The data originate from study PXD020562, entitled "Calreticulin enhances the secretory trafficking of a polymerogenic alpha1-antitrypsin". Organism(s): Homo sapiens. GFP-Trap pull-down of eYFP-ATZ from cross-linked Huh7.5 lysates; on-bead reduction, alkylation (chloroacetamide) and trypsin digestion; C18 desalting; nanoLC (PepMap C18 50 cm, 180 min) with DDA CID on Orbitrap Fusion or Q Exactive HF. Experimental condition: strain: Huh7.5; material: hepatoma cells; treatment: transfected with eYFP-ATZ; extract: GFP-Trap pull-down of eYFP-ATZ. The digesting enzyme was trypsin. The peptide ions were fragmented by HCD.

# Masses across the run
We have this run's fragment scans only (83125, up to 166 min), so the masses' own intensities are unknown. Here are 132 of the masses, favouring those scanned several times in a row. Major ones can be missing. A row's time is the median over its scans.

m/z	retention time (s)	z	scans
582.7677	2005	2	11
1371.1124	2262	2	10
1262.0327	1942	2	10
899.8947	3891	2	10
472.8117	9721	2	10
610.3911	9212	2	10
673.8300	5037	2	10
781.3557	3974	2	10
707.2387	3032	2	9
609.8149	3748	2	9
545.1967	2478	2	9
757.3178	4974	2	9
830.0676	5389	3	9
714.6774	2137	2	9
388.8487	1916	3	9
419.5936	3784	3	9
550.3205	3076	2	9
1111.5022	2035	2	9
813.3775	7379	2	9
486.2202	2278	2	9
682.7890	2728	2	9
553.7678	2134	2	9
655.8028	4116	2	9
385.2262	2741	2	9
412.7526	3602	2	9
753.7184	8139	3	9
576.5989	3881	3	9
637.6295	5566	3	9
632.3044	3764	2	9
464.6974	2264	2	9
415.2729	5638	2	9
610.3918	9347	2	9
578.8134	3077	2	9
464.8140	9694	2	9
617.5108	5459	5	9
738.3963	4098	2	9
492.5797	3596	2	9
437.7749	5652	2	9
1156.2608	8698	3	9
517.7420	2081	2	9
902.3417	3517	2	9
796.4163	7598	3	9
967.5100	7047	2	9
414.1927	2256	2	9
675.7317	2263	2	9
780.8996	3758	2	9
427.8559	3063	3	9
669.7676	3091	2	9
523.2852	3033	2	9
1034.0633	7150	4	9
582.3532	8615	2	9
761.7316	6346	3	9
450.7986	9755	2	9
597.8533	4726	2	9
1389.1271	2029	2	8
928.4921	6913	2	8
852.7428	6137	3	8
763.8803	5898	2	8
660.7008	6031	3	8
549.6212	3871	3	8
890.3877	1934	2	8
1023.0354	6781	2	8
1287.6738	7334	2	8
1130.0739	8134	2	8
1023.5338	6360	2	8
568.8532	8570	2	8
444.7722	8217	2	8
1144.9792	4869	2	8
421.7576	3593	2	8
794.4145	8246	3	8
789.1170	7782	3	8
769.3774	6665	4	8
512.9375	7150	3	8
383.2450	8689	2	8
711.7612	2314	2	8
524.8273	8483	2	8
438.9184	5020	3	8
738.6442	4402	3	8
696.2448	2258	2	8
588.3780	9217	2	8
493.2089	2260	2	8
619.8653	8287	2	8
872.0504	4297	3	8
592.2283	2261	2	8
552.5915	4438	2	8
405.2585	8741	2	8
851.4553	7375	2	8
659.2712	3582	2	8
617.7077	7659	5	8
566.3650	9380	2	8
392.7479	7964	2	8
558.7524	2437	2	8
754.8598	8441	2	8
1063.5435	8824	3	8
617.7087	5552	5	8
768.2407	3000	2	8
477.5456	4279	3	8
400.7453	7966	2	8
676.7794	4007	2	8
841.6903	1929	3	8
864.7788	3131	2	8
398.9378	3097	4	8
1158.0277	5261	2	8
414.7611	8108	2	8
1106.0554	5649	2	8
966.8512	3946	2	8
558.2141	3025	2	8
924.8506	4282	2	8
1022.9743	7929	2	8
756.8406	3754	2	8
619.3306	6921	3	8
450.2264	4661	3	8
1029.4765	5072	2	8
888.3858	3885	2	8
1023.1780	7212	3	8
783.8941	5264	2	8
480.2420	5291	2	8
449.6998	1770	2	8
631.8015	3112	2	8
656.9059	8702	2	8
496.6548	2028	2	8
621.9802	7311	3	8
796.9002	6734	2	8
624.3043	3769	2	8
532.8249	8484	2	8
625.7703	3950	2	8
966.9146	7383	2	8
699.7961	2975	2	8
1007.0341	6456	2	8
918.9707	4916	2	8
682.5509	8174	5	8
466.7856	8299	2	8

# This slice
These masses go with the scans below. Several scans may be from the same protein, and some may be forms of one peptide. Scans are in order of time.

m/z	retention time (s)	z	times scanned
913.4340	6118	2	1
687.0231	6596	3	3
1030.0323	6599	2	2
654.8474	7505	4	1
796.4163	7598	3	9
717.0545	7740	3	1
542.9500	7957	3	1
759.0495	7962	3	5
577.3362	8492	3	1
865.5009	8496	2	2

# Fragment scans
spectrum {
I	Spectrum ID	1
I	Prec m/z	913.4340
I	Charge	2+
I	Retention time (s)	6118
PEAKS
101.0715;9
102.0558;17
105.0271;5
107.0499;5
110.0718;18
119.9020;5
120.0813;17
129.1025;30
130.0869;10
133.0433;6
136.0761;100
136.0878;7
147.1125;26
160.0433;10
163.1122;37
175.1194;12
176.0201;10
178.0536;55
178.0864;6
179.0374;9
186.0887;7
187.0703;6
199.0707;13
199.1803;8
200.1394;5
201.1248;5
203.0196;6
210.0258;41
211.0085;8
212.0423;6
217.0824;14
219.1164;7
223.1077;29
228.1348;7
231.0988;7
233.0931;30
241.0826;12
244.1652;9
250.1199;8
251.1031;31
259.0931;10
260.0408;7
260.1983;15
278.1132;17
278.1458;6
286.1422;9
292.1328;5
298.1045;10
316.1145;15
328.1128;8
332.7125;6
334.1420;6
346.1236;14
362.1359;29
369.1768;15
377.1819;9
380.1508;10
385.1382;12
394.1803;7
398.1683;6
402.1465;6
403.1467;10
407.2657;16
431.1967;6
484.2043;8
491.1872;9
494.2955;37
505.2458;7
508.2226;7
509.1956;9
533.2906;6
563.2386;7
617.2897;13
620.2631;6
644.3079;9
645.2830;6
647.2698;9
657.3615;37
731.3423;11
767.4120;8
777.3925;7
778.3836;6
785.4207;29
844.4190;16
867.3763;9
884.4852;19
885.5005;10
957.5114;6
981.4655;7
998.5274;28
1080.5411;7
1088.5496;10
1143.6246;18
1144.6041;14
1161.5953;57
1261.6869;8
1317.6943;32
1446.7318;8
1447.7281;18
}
Ion assignments: 147.1125: y1; 260.1983: y2; 407.2657: y3; 494.2955: y4; 657.3615: y5; 785.4207: y6; 884.4852: y7; 998.5274: y8; 1161.5953: y9; 1317.6943: y11; 1446.7318: y12; 251.1031: b2; 380.1508: b3; 509.1956: b4; 129.1025: y1-H2O; 130.0869: y1-NH3; 767.4120: y6-H2O; 233.0931: b2-H2O; 362.1359: b3-H2O; 647.2698: b6-H2O; 223.1077: a2; 187.0703: internal-EG; 199.0707: internal-SE-H2O; 200.1394: internal-VQ-CO; 217.0824: internal-SE; 228.1348: internal-VQ; 231.0988: internal-EE-CO; 241.0826: internal-EE-H2O; 250.1199: internal-YN-CO; 259.0931: internal-EE; 278.1132: internal-YN; 286.1422: internal-EGV; 298.1045: internal-EEG-H2O; 316.1145: internal-EEG; 328.1128: internal-SEE-H2O; 346.1236: internal-SEE; 377.1819: internal-VYN; 398.1683: internal-YSF; 403.1467: internal-SEEG; 101.0715: imm. Q; 102.0558: imm. E; 120.0813: imm. F; 136.0761: imm. Y
ID: YSEEGVYNVQYSFIK (0.99)
Source protein: Palmitoyl-protein thioesterase ABHD10, mitochondrial (ABHD10, Q9NUJ1)

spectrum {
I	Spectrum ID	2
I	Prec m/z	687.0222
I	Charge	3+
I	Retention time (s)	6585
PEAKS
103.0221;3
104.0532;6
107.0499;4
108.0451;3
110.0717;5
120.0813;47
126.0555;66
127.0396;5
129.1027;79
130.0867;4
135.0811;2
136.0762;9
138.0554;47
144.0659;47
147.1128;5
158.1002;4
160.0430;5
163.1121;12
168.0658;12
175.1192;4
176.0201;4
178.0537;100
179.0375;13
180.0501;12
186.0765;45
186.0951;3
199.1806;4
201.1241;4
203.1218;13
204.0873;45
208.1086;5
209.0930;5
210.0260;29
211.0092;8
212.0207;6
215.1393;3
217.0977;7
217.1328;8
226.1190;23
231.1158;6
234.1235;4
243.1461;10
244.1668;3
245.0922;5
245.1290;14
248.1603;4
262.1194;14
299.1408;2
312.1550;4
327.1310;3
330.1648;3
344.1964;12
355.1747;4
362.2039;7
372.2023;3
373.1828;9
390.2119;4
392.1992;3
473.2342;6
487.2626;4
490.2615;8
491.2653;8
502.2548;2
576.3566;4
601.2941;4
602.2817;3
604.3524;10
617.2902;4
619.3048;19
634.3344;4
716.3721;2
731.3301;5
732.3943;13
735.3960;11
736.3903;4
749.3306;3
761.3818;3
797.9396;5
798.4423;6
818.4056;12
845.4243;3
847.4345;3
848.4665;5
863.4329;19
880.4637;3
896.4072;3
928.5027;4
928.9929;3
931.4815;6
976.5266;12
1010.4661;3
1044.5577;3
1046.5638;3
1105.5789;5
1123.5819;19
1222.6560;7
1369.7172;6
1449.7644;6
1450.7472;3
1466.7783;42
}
Ion assignments: 147.1128: y1; 248.1603: y2; 362.2039: y3; 490.2615: y4; 619.3048: y5; 732.3943: y6; 863.4329: y7; 976.5266: y8; 1123.5819: y9; 1222.6560: y10; 1369.7172: y11; 1466.7783: y12; 797.9396: y13²⁺; 262.1194: b2; 390.2119: b3; 487.2626: b4; 634.3344: b5; 880.4637: b7; 129.1027: y1-H2O; 130.0867: y1-NH3; 344.1964: y3-H2O; 473.2342: y4-NH3; 601.2941: y5-H2O; 602.2817: y5-NH3; 845.4243: y7-H2O; 1105.5789: y9-H2O; 1449.7644: y12-NH3; 245.0922: b2-NH3; 372.2023: b3-H2O; 373.1828: b3-NH3; 716.3721: b6-NH3; 234.1235: a2; 138.0554: HexNAc fragment oxonium; 144.0659: HexNAc fragment oxonium; 168.0658: HexNAc-2H2O oxonium; 186.0765: HexNAc-H2O oxonium; 204.0873: HexNAc oxonium; 928.5027: Y0²⁺; 217.1328: internal-PF-CO; 243.1461: internal-NK; 245.1290: internal-PF; 392.1992: internal-FLM; 491.2653: internal-PFVF; 604.3524: internal-PFVFL; 104.0532: imm. M; 120.0813: imm. F; 798.4423: y13²⁺+i
ID: FNKPFVFLMIEQNT(+203.08)K (0.90)
Source protein: Alpha-1-antitrypsin (SERPINA1, P01009)

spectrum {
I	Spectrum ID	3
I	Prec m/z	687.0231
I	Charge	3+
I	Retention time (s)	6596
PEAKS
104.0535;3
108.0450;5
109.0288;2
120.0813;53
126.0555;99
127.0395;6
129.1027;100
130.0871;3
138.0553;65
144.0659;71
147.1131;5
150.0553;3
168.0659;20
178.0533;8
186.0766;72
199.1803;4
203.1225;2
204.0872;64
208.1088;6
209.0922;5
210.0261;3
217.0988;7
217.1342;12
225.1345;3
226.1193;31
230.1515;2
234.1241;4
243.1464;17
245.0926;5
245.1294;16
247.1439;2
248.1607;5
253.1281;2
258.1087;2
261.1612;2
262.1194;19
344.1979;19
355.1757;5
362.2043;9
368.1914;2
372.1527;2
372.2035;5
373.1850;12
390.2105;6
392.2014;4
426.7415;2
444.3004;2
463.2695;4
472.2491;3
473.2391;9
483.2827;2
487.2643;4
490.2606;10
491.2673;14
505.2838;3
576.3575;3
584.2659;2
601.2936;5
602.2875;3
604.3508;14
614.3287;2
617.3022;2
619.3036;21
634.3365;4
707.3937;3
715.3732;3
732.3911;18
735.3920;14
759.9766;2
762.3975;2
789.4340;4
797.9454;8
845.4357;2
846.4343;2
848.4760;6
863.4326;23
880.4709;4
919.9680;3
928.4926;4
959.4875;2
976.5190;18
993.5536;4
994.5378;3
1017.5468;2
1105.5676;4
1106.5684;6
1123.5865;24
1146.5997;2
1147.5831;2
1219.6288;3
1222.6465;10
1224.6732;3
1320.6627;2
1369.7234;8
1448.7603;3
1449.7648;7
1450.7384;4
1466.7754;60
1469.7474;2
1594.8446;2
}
Ion assignments: 147.1131: y1; 248.1607: y2; 362.2043: y3; 490.2606: y4; 619.3036: y5; 732.3911: y6; 863.4326: y7; 976.5190: y8; 1123.5865: y9; 1222.6465: y10; 1369.7234: y11; 1466.7754: y12; 1594.8446: y13; 797.9454: y13²⁺; 262.1194: b2; 390.2105: b3; 487.2643: b4; 634.3365: b5; 880.4709: b7; 993.5536: b8; 129.1027: y1-H2O; 130.0871: y1-NH3; 230.1515: y2-H2O; 344.1979: y3-H2O; 472.2491: y4-H2O; 473.2391: y4-NH3; 601.2936: y5-H2O; 602.2875: y5-NH3; 715.3732: y6-NH3; 959.4875: y8-NH3; 1105.5676: y9-H2O; 1448.7603: y12-H2O; 1449.7648: y12-NH3; 789.4340: y13-NH3²⁺; 245.0926: b2-NH3; 372.2035: b3-H2O; 373.1850: b3-NH3; 617.3022: b5-NH3; 846.4343: b14-H2O²⁺; 234.1241: a2; 138.0553: HexNAc fragment oxonium; 144.0659: HexNAc fragment oxonium; 168.0659: HexNAc-2H2O oxonium; 186.0766: HexNAc-H2O oxonium; 204.0872: HexNAc oxonium; 928.4926: Y0²⁺; 217.1342: internal-PF-CO; 243.1464: internal-NK; 245.1294: internal-PF; 247.1439: internal-FV; 258.1087: internal-EQ; 261.1612: internal-FL; 372.1527: internal-EQN; 392.2014: internal-FLM; 491.2673: internal-PFVF; 505.2838: internal-FLMI; 604.3508: internal-PFVFL; 735.3920: internal-PFVFLM; 104.0535: imm. M; 120.0813: imm. F
ID: FNKPFVFLMIEQNT(+203.08)K (0.90)
Source protein: Alpha-1-antitrypsin (SERPINA1, P01009)

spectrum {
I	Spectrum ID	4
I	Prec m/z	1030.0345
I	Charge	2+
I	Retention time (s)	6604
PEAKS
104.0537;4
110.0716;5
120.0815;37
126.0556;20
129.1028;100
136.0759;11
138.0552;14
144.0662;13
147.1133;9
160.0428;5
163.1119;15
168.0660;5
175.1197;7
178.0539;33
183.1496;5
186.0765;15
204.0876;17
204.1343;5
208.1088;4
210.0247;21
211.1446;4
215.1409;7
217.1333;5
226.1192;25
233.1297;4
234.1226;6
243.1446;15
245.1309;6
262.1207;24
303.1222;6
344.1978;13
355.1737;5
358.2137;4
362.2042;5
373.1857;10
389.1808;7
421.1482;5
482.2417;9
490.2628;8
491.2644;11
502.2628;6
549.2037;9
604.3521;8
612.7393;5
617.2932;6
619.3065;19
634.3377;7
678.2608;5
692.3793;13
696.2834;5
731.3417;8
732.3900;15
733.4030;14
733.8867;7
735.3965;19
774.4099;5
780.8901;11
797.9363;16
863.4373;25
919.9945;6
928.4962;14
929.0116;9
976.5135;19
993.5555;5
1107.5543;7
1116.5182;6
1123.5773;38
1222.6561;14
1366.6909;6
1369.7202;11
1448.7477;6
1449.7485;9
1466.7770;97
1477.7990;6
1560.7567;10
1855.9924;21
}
Ion assignments: 147.1133: y1; 362.2042: y3; 490.2628: y4; 619.3065: y5; 732.3900: y6; 863.4373: y7; 976.5135: y8; 1123.5773: y9; 1222.6561: y10; 1369.7202: y11; 1466.7770: y12; 733.8867: y12²⁺; 797.9363: y13²⁺; 262.1207: b2; 634.3377: b5; 733.4030: b6; 993.5555: b8; 129.1028: y1-H2O; 344.1978: y3-H2O; 1448.7477: y12-H2O; 1449.7485: y12-NH3; 373.1857: b3-NH3; 234.1226: a2; 138.0552: HexNAc fragment oxonium; 144.0662: HexNAc fragment oxonium; 168.0660: HexNAc-2H2O oxonium; 186.0765: HexNAc-H2O oxonium; 204.0876: HexNAc oxonium; 928.4962: Y0²⁺; 1855.9924: Y0; 217.1333: internal-PF-CO; 243.1446: internal-NK; 245.1309: internal-PF; 358.2137: internal-LMI; 491.2644: internal-PFVF; 604.3521: internal-PFVFL; 735.3965: internal-PFVFLM; 104.0537: imm. M; 120.0815: imm. F
ID: FNKPFVFLMIEQNT(+203.08)K (0.90)
Source protein: Alpha-1-antitrypsin (SERPINA1, P01009)

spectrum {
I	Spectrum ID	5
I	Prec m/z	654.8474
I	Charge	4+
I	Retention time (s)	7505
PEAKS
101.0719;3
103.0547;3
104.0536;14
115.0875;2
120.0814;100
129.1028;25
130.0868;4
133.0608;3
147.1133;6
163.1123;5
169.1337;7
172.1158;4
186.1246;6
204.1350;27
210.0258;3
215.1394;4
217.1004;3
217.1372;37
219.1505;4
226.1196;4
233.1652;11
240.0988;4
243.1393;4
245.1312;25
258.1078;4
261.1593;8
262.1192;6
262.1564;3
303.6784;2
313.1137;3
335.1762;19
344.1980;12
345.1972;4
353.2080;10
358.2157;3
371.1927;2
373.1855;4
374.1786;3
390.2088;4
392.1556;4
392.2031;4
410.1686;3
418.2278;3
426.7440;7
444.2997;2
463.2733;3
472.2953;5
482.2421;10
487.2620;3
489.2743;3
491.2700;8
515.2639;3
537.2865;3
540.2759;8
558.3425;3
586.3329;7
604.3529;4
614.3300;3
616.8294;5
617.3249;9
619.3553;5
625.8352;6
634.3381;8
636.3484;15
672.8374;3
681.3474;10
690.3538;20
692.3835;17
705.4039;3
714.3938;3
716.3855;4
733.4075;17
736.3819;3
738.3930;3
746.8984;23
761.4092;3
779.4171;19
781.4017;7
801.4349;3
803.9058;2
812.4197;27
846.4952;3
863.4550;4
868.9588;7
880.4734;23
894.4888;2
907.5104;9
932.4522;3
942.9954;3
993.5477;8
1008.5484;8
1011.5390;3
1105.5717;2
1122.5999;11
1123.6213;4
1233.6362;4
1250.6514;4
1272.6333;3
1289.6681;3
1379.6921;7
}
Ion assignments: 147.1133: y1; 204.1350: y2; 335.1762: y3; 482.2421: y4; 692.3835: y6; 779.4171: y7; 907.5104: y8; 1008.5484: y9; 1122.5999: y10; 1250.6514: y11; 625.8352: y11²⁺; 1379.6921: y12; 690.3538: y12²⁺; 746.8984: y13²⁺; 812.4197: y14²⁺; 868.9588: y15²⁺; 262.1192: b2; 390.2088: b3; 487.2620: b4; 634.3381: b5; 733.4075: b6; 880.4734: b7; 993.5477: b8; 1011.5390: b17²⁺; 761.4092: b19³⁺; 129.1028: y1-H2O; 130.0868: y1-NH3; 186.1246: y2-H2O; 1105.5717: y10-NH3; 1233.6362: y11-NH3; 616.8294: y11-H2O²⁺; 617.3249: y11-NH3²⁺; 681.3474: y12-H2O²⁺; 738.3930: y13-NH3²⁺; 803.9058: y14-NH3²⁺; 373.1855: b3-NH3; 716.3855: b6-NH3; 863.4550: b7-NH3; 233.1652: internal-FL-CO; 240.0988: internal-EQ-H2O; 245.1312: internal-PF; 258.1078: internal-EQ; 261.1593: internal-FL; 344.1980: internal-PFV; 358.2157: internal-LMI; 371.1927: internal-IEQ; 374.1786: internal-MIE; 392.2031: internal-FLM; 472.2953: internal-KPFV; 491.2700: internal-PFVF; 604.3529: internal-PFVFL; 101.0719: imm. Q; 104.0536: imm. M; 120.0814: imm. F
ID: FNKPFVFLMIEQNTKSPLFMGK (0.99)
Source protein: Alpha-1-antitrypsin (SERPINA1, P01009)

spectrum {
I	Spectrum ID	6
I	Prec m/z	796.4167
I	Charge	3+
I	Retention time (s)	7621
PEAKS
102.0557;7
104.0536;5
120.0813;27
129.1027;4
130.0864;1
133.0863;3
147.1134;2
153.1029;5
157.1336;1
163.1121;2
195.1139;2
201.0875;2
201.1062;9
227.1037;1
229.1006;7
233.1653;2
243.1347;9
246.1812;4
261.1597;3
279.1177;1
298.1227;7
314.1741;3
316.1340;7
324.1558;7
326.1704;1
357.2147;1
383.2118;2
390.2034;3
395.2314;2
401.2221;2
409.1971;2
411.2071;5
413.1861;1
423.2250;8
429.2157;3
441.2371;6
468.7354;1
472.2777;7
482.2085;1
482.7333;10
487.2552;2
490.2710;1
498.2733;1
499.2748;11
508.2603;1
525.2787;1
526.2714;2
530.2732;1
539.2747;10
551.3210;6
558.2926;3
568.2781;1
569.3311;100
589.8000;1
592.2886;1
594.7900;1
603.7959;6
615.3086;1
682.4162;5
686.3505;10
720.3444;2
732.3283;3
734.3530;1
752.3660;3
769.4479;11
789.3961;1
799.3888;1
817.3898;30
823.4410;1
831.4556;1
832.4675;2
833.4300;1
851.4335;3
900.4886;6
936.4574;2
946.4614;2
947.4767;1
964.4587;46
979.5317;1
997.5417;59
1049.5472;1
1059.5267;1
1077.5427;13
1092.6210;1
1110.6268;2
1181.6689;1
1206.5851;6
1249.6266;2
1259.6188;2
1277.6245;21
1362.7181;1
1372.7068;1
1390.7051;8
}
Ion assignments: 147.1134: y1; 246.1812: y2; 472.2777: y4; 569.3311: y5; 682.4162: y6; 769.4479: y7; 900.4886: y8; 997.5417: y9; 499.2748: y9²⁺; 1110.6268: y10; 1181.6689: y11; 487.2552: b5; 558.2926: b6; 615.3086: b7; 686.3505: b8; 817.3898: b9; 409.1971: b9²⁺; 964.4587: b10; 482.7333: b10²⁺; 1077.5427: b11; 539.2747: b11²⁺; 1206.5851: b12; 603.7959: b12²⁺; 1277.6245: b13; 1390.7051: b14; 129.1027: y1-H2O; 130.0864: y1-NH3; 357.2147: y3-H2O; 551.3210: y5-H2O; 979.5317: y9-H2O; 490.2710: y9-H2O²⁺; 1092.6210: y10-H2O; 1059.5267: b11-H2O; 530.2732: b11-H2O²⁺; 594.7900: b12-H2O²⁺; 1259.6188: b13-H2O; 1372.7068: b14-H2O; 789.3961: a9; 936.4574: a10; 1049.5472: a11; 1249.6266: a13; 1362.7181: a14; 195.1139: internal-PP; 201.0875: internal-EA; 201.1062: internal-PM-CO; 227.1037: internal-PE; 229.1006: internal-PM; 233.1653: internal-FL-CO; 243.1347: internal-LE; 261.1597: internal-FL; 279.1177: internal-MF; 298.1227: internal-PMS-H2O; 314.1741: internal-LEA; 316.1340: internal-PMS; 324.1558: internal-PPE; 326.1704: internal-PEV; 390.2034: internal-FLE; 395.2314: internal-SIPP; 423.2250: internal-PPEV; 429.2157: internal-IPMS; 526.2714: internal-PMSIP; 102.0557: imm. E; 104.0536: imm. M; 120.0813: imm. F
ID: KGTEAAGAMFLEAIPMSIPPEVK (0.99)
Source protein: Alpha-1-antitrypsin (SERPINA1, P01009)

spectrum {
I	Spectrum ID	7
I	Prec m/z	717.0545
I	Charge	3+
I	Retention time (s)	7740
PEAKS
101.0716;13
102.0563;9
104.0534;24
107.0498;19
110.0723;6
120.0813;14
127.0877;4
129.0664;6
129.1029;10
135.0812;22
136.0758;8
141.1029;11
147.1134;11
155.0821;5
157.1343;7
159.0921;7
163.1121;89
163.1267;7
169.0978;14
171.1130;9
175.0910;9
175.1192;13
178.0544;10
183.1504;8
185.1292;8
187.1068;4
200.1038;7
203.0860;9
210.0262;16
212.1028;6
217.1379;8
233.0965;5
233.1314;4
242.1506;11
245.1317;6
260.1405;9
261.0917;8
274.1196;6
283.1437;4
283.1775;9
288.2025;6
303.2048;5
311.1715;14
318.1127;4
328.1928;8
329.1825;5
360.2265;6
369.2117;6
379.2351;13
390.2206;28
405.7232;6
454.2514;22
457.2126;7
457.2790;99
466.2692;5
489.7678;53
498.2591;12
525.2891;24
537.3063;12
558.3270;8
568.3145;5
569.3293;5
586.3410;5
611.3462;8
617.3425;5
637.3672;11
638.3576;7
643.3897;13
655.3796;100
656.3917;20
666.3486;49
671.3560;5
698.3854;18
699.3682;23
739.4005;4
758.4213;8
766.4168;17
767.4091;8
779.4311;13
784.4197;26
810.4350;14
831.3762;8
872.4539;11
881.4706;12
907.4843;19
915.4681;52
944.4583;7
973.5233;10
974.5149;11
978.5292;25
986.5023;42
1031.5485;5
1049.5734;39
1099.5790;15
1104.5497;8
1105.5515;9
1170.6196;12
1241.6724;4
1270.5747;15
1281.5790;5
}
Ion assignments: none made
ID: no reliable match

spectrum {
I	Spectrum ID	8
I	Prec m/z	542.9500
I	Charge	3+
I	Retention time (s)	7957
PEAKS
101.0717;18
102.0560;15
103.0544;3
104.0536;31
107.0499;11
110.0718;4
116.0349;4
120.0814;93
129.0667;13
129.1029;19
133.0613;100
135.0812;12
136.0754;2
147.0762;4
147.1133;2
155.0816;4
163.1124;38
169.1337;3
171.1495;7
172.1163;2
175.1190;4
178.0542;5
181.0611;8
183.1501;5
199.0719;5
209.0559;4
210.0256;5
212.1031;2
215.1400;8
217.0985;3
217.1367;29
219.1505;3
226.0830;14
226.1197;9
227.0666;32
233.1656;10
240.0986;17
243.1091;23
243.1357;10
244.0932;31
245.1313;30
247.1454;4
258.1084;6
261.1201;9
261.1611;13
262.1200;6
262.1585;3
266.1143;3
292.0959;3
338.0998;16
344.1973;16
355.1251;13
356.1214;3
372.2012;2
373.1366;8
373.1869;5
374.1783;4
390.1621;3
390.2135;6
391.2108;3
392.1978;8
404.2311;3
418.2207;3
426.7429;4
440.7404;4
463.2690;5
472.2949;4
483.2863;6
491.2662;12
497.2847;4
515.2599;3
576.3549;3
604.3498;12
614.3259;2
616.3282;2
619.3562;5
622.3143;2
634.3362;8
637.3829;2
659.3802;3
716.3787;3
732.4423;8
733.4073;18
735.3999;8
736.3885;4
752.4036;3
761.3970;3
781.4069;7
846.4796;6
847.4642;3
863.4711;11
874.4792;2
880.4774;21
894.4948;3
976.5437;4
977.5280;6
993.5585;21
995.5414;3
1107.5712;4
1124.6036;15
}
Relative to scan 5, the neutral mass is about 989.53 Da lighter. The peaks in common include scan 5's b2, b3, b5, b6, b7 and b8. Shifted by that mass: scan 5's y11 to 261.1201 (y2 here), y12 to 390.1621 (y3 here).
Ion assignments: 133.0613: y1; 261.1201: y2; 390.1621: y3; 262.1200: b2; 390.2135: b3; 634.3362: b5; 733.4073: b6; 880.4774: b7; 440.7404: b7²⁺; 993.5585: b8; 497.2847: b8²⁺; 1124.6036: b9; 116.0349: y1-NH3; 243.1091: y2-H2O; 244.0932: y2-NH3; 373.1366: y3-NH3; 372.2012: b3-H2O; 373.1869: b3-NH3; 616.3282: b5-H2O; 716.3787: b6-NH3; 976.5437: b8-NH3; 1107.5712: b9-NH3; 344.1973: internal-PFV; 374.1783: internal-MIE; 472.2949: internal-KPFV; 491.2662: internal-PFVF; 604.3498: internal-PFVFL; 101.0717: imm. Q; 102.0560: imm. E; 104.0536: imm. M; 120.0814: imm. F
ID: FNKPFVFLMIEQN (0.99)
Source protein: Alpha-1-antitrypsin (SERPINA1, P01009)

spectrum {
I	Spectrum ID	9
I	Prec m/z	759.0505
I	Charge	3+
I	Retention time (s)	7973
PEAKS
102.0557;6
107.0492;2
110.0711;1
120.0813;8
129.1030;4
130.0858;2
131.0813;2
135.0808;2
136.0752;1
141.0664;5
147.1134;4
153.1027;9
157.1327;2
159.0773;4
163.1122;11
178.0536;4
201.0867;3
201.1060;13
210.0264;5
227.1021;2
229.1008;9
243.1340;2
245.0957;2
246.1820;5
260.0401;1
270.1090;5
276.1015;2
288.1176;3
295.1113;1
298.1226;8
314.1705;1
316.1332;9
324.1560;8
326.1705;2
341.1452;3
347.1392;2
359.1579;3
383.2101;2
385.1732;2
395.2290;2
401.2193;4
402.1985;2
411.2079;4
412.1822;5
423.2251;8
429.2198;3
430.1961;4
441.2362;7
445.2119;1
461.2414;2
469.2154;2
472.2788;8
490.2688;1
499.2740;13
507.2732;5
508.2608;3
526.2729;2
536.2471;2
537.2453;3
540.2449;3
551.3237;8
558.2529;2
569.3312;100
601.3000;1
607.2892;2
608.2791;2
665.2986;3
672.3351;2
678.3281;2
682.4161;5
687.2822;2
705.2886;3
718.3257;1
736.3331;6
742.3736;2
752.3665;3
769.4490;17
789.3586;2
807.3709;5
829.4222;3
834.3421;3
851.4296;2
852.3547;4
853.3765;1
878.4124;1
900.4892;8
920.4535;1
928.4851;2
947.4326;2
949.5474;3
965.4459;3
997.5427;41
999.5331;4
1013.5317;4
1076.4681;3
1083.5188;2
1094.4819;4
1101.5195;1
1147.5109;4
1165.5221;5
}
Against scan 6, this peptide measures about 112.10 Da lighter. The peaks in common include that scan's y2, y4, y5, y6, y7, y8, y9 and y9²⁺. Shifted by that mass: scan 6's b9 to 705.2886 (b8 here), b10 to 852.3547 (b9 here), b11 to 965.4459 (b10 here), b12 to 1094.4819 (b11 here), b13 to 1165.5221 (b12 here).
Ion assignments: 147.1134: y1; 246.1820: y2; 472.2788: y4; 569.3312: y5; 682.4161: y6; 769.4490: y7; 900.4892: y8; 997.5427: y9; 499.2740: y9²⁺; 159.0773: b2; 288.1176: b3; 359.1579: b4; 430.1961: b5; 558.2529: b7; 705.2886: b8; 852.3547: b9; 965.4459: b10; 1094.4819: b11; 1165.5221: b12; 129.1030: y1-H2O; 130.0858: y1-NH3; 551.3237: y5-H2O; 490.2688: y9-H2O²⁺; 141.0664: b2-H2O; 270.1090: b3-H2O; 341.1452: b4-H2O; 412.1822: b5-H2O; 540.2449: b7-H2O; 687.2822: b8-H2O; 834.3421: b9-H2O; 947.4326: b10-H2O; 1076.4681: b11-H2O; 1101.5195: b12-CH4SO; 1147.5109: b12-H2O; 131.0813: a2; 402.1985: a5; 201.0867: internal-EA; 201.1060: internal-PM-CO; 227.1021: internal-PE; 229.1008: internal-PM; 243.1340: internal-LE; 276.1015: internal-GAM(+15.99); 295.1113: internal-M(+15.99)F; 298.1226: internal-PMS-H2O; 314.1705: internal-LEA; 316.1332: internal-PMS; 324.1560: internal-PPE; 326.1705: internal-PEV; 347.1392: internal-AGAM(+15.99); 395.2290: internal-SIPP; 423.2251: internal-PPEV; 429.2198: internal-IPMS; 461.2414: internal-FLEA; 526.2729: internal-PMSIP; 102.0557: imm. E; 120.0813: imm. F
ID: GTEAAGAM(+15.99)FLEAIPMSIPPEVK (0.99)
Source protein: Alpha-1-antitrypsin (SERPINA1, P01009)

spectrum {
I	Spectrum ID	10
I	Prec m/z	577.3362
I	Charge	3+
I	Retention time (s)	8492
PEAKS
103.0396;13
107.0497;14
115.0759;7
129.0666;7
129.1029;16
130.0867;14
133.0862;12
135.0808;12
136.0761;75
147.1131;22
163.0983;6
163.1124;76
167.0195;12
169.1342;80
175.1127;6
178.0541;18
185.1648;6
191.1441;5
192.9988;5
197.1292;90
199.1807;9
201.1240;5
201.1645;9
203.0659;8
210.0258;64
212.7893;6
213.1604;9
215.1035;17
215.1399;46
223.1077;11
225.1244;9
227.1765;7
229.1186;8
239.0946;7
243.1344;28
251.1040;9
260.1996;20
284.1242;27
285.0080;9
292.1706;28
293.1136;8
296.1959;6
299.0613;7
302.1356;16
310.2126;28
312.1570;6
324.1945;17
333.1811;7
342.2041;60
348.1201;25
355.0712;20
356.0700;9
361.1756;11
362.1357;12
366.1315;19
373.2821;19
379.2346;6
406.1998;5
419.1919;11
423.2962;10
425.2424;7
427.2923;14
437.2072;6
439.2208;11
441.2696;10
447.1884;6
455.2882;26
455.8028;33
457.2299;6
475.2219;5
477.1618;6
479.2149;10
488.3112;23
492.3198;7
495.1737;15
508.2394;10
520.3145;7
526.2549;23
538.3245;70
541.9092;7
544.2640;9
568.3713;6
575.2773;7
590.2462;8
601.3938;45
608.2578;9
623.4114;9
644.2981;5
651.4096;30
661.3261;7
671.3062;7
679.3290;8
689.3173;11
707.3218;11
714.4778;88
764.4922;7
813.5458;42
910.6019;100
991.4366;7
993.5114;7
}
Ion assignments: 147.1131: y1; 260.1996: y2; 373.2821: y3; 488.3112: y4; 601.3938: y5; 714.4778: y6; 813.5458: y7; 910.6019: y8; 455.8028: y8²⁺; 243.1344: b2; 342.2041: b3; 457.2299: b4; 544.2640: b5; 707.3218: b6; 129.1029: y1-H2O; 130.0867: y1-NH3; 225.1244: b2-H2O; 324.1945: b3-H2O; 439.2208: b4-H2O; 526.2549: b5-H2O; 689.3173: b6-H2O; 215.1399: a2; 679.3290: a6; 284.1242: internal-VDS-H2O; 302.1356: internal-VDS; 310.2126: internal-LPV; 348.1201: internal-DSY-H2O; 366.1315: internal-DSY; 423.2962: internal-LPVI; 441.2696: internal-VILD; 455.2882: internal-ILDI; 479.2149: internal-DSYL; 538.3245: internal-PVILD; 651.4096: internal-PVILDI; 136.0761: imm. Y
ID: EIVDSYLPVILDIIK (0.99)
Source protein: Prosaposin (PSAP, P07602)

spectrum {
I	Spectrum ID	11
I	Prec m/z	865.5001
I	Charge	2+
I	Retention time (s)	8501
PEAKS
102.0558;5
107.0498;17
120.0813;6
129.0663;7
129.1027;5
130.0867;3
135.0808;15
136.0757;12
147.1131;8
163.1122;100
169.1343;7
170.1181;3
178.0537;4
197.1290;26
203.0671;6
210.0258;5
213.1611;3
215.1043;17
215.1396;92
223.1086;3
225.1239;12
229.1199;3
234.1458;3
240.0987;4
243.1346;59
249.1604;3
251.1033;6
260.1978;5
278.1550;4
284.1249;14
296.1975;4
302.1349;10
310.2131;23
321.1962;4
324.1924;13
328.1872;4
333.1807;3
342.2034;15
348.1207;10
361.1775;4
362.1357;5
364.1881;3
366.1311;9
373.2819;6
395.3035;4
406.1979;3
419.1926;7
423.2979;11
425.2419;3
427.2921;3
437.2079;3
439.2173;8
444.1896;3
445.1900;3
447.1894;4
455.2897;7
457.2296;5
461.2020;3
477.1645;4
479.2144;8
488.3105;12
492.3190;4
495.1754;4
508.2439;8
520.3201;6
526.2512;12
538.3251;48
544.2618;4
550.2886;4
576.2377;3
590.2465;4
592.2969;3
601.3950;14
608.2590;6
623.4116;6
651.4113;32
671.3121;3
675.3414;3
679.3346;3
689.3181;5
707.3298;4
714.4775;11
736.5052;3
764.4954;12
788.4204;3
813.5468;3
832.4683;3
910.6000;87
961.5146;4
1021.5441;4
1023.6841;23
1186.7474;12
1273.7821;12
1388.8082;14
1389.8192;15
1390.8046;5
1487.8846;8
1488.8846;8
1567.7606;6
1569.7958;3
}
Same neutral mass as scan 10, in a different charge state and at about the same time. Recurring here: scan 10's y1, y2, y3, y4, y5, y6, y7 and y8.
Ion assignments: 147.1131: y1; 260.1978: y2; 373.2819: y3; 488.3105: y4; 601.3950: y5; 714.4775: y6; 813.5468: y7; 910.6000: y8; 1023.6841: y9; 1186.7474: y10; 1273.7821: y11; 1388.8082: y12; 1487.8846: y13; 243.1346: b2; 342.2034: b3; 457.2296: b4; 544.2618: b5; 707.3298: b6; 129.1027: y1-H2O; 130.0867: y1-NH3; 225.1239: b2-H2O; 324.1924: b3-H2O; 439.2173: b4-H2O; 526.2512: b5-H2O; 689.3181: b6-H2O; 102.0558: a1; 215.1396: a2; 679.3346: a6; 169.1343: internal-PV-CO; 197.1290: internal-PV; 203.0671: internal-DS; 213.1611: internal-IV; 215.1043: internal-VD; 223.1086: internal-SY-CO; 229.1199: internal-LD; 251.1033: internal-SY; 284.1249: internal-VDS-H2O; 302.1349: internal-VDS; 310.2131: internal-LPV; 328.1872: internal-IVD; 348.1207: internal-DSY-H2O; 364.1881: internal-SYL; 366.1311: internal-DSY; 423.2979: internal-LPVI; 455.2897: internal-ILDI; 479.2144: internal-DSYL; 538.3251: internal-PVILD; 651.4113: internal-PVILDI; 136.0757: imm. Y; 1389.8192: y12+i; 1488.8846: y13+i
ID: EIVDSYLPVILDIIK (0.99)
Source protein: Prosaposin (PSAP, P07602)

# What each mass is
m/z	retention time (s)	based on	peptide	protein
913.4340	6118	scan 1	YSEEGVYNVQYSFIK	ABHD10
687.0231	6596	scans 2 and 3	FNKPFVFLMIEQNT(+203.08)K	SERPINA1
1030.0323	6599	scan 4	FNKPFVFLMIEQNT(+203.08)K	SERPINA1
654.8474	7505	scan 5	FNKPFVFLMIEQNTKSPLFMGK	SERPINA1
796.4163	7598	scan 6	KGTEAAGAMFLEAIPMSIPPEVK	SERPINA1
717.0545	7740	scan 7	unassigned	-
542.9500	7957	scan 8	FNKPFVFLMIEQN	SERPINA1
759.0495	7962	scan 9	GTEAAGAM(+15.99)FLEAIPMSIPPEVK	SERPINA1
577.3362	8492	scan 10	EIVDSYLPVILDIIK	PSAP
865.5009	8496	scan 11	EIVDSYLPVILDIIK	PSAP

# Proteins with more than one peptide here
- Scans 2, 3, 4, 5, 6, 8 and 9: 5 peptides of Alpha-1-antitrypsin (SERPINA1, P01009). These scans cover residues 367-411 of its 418 residues.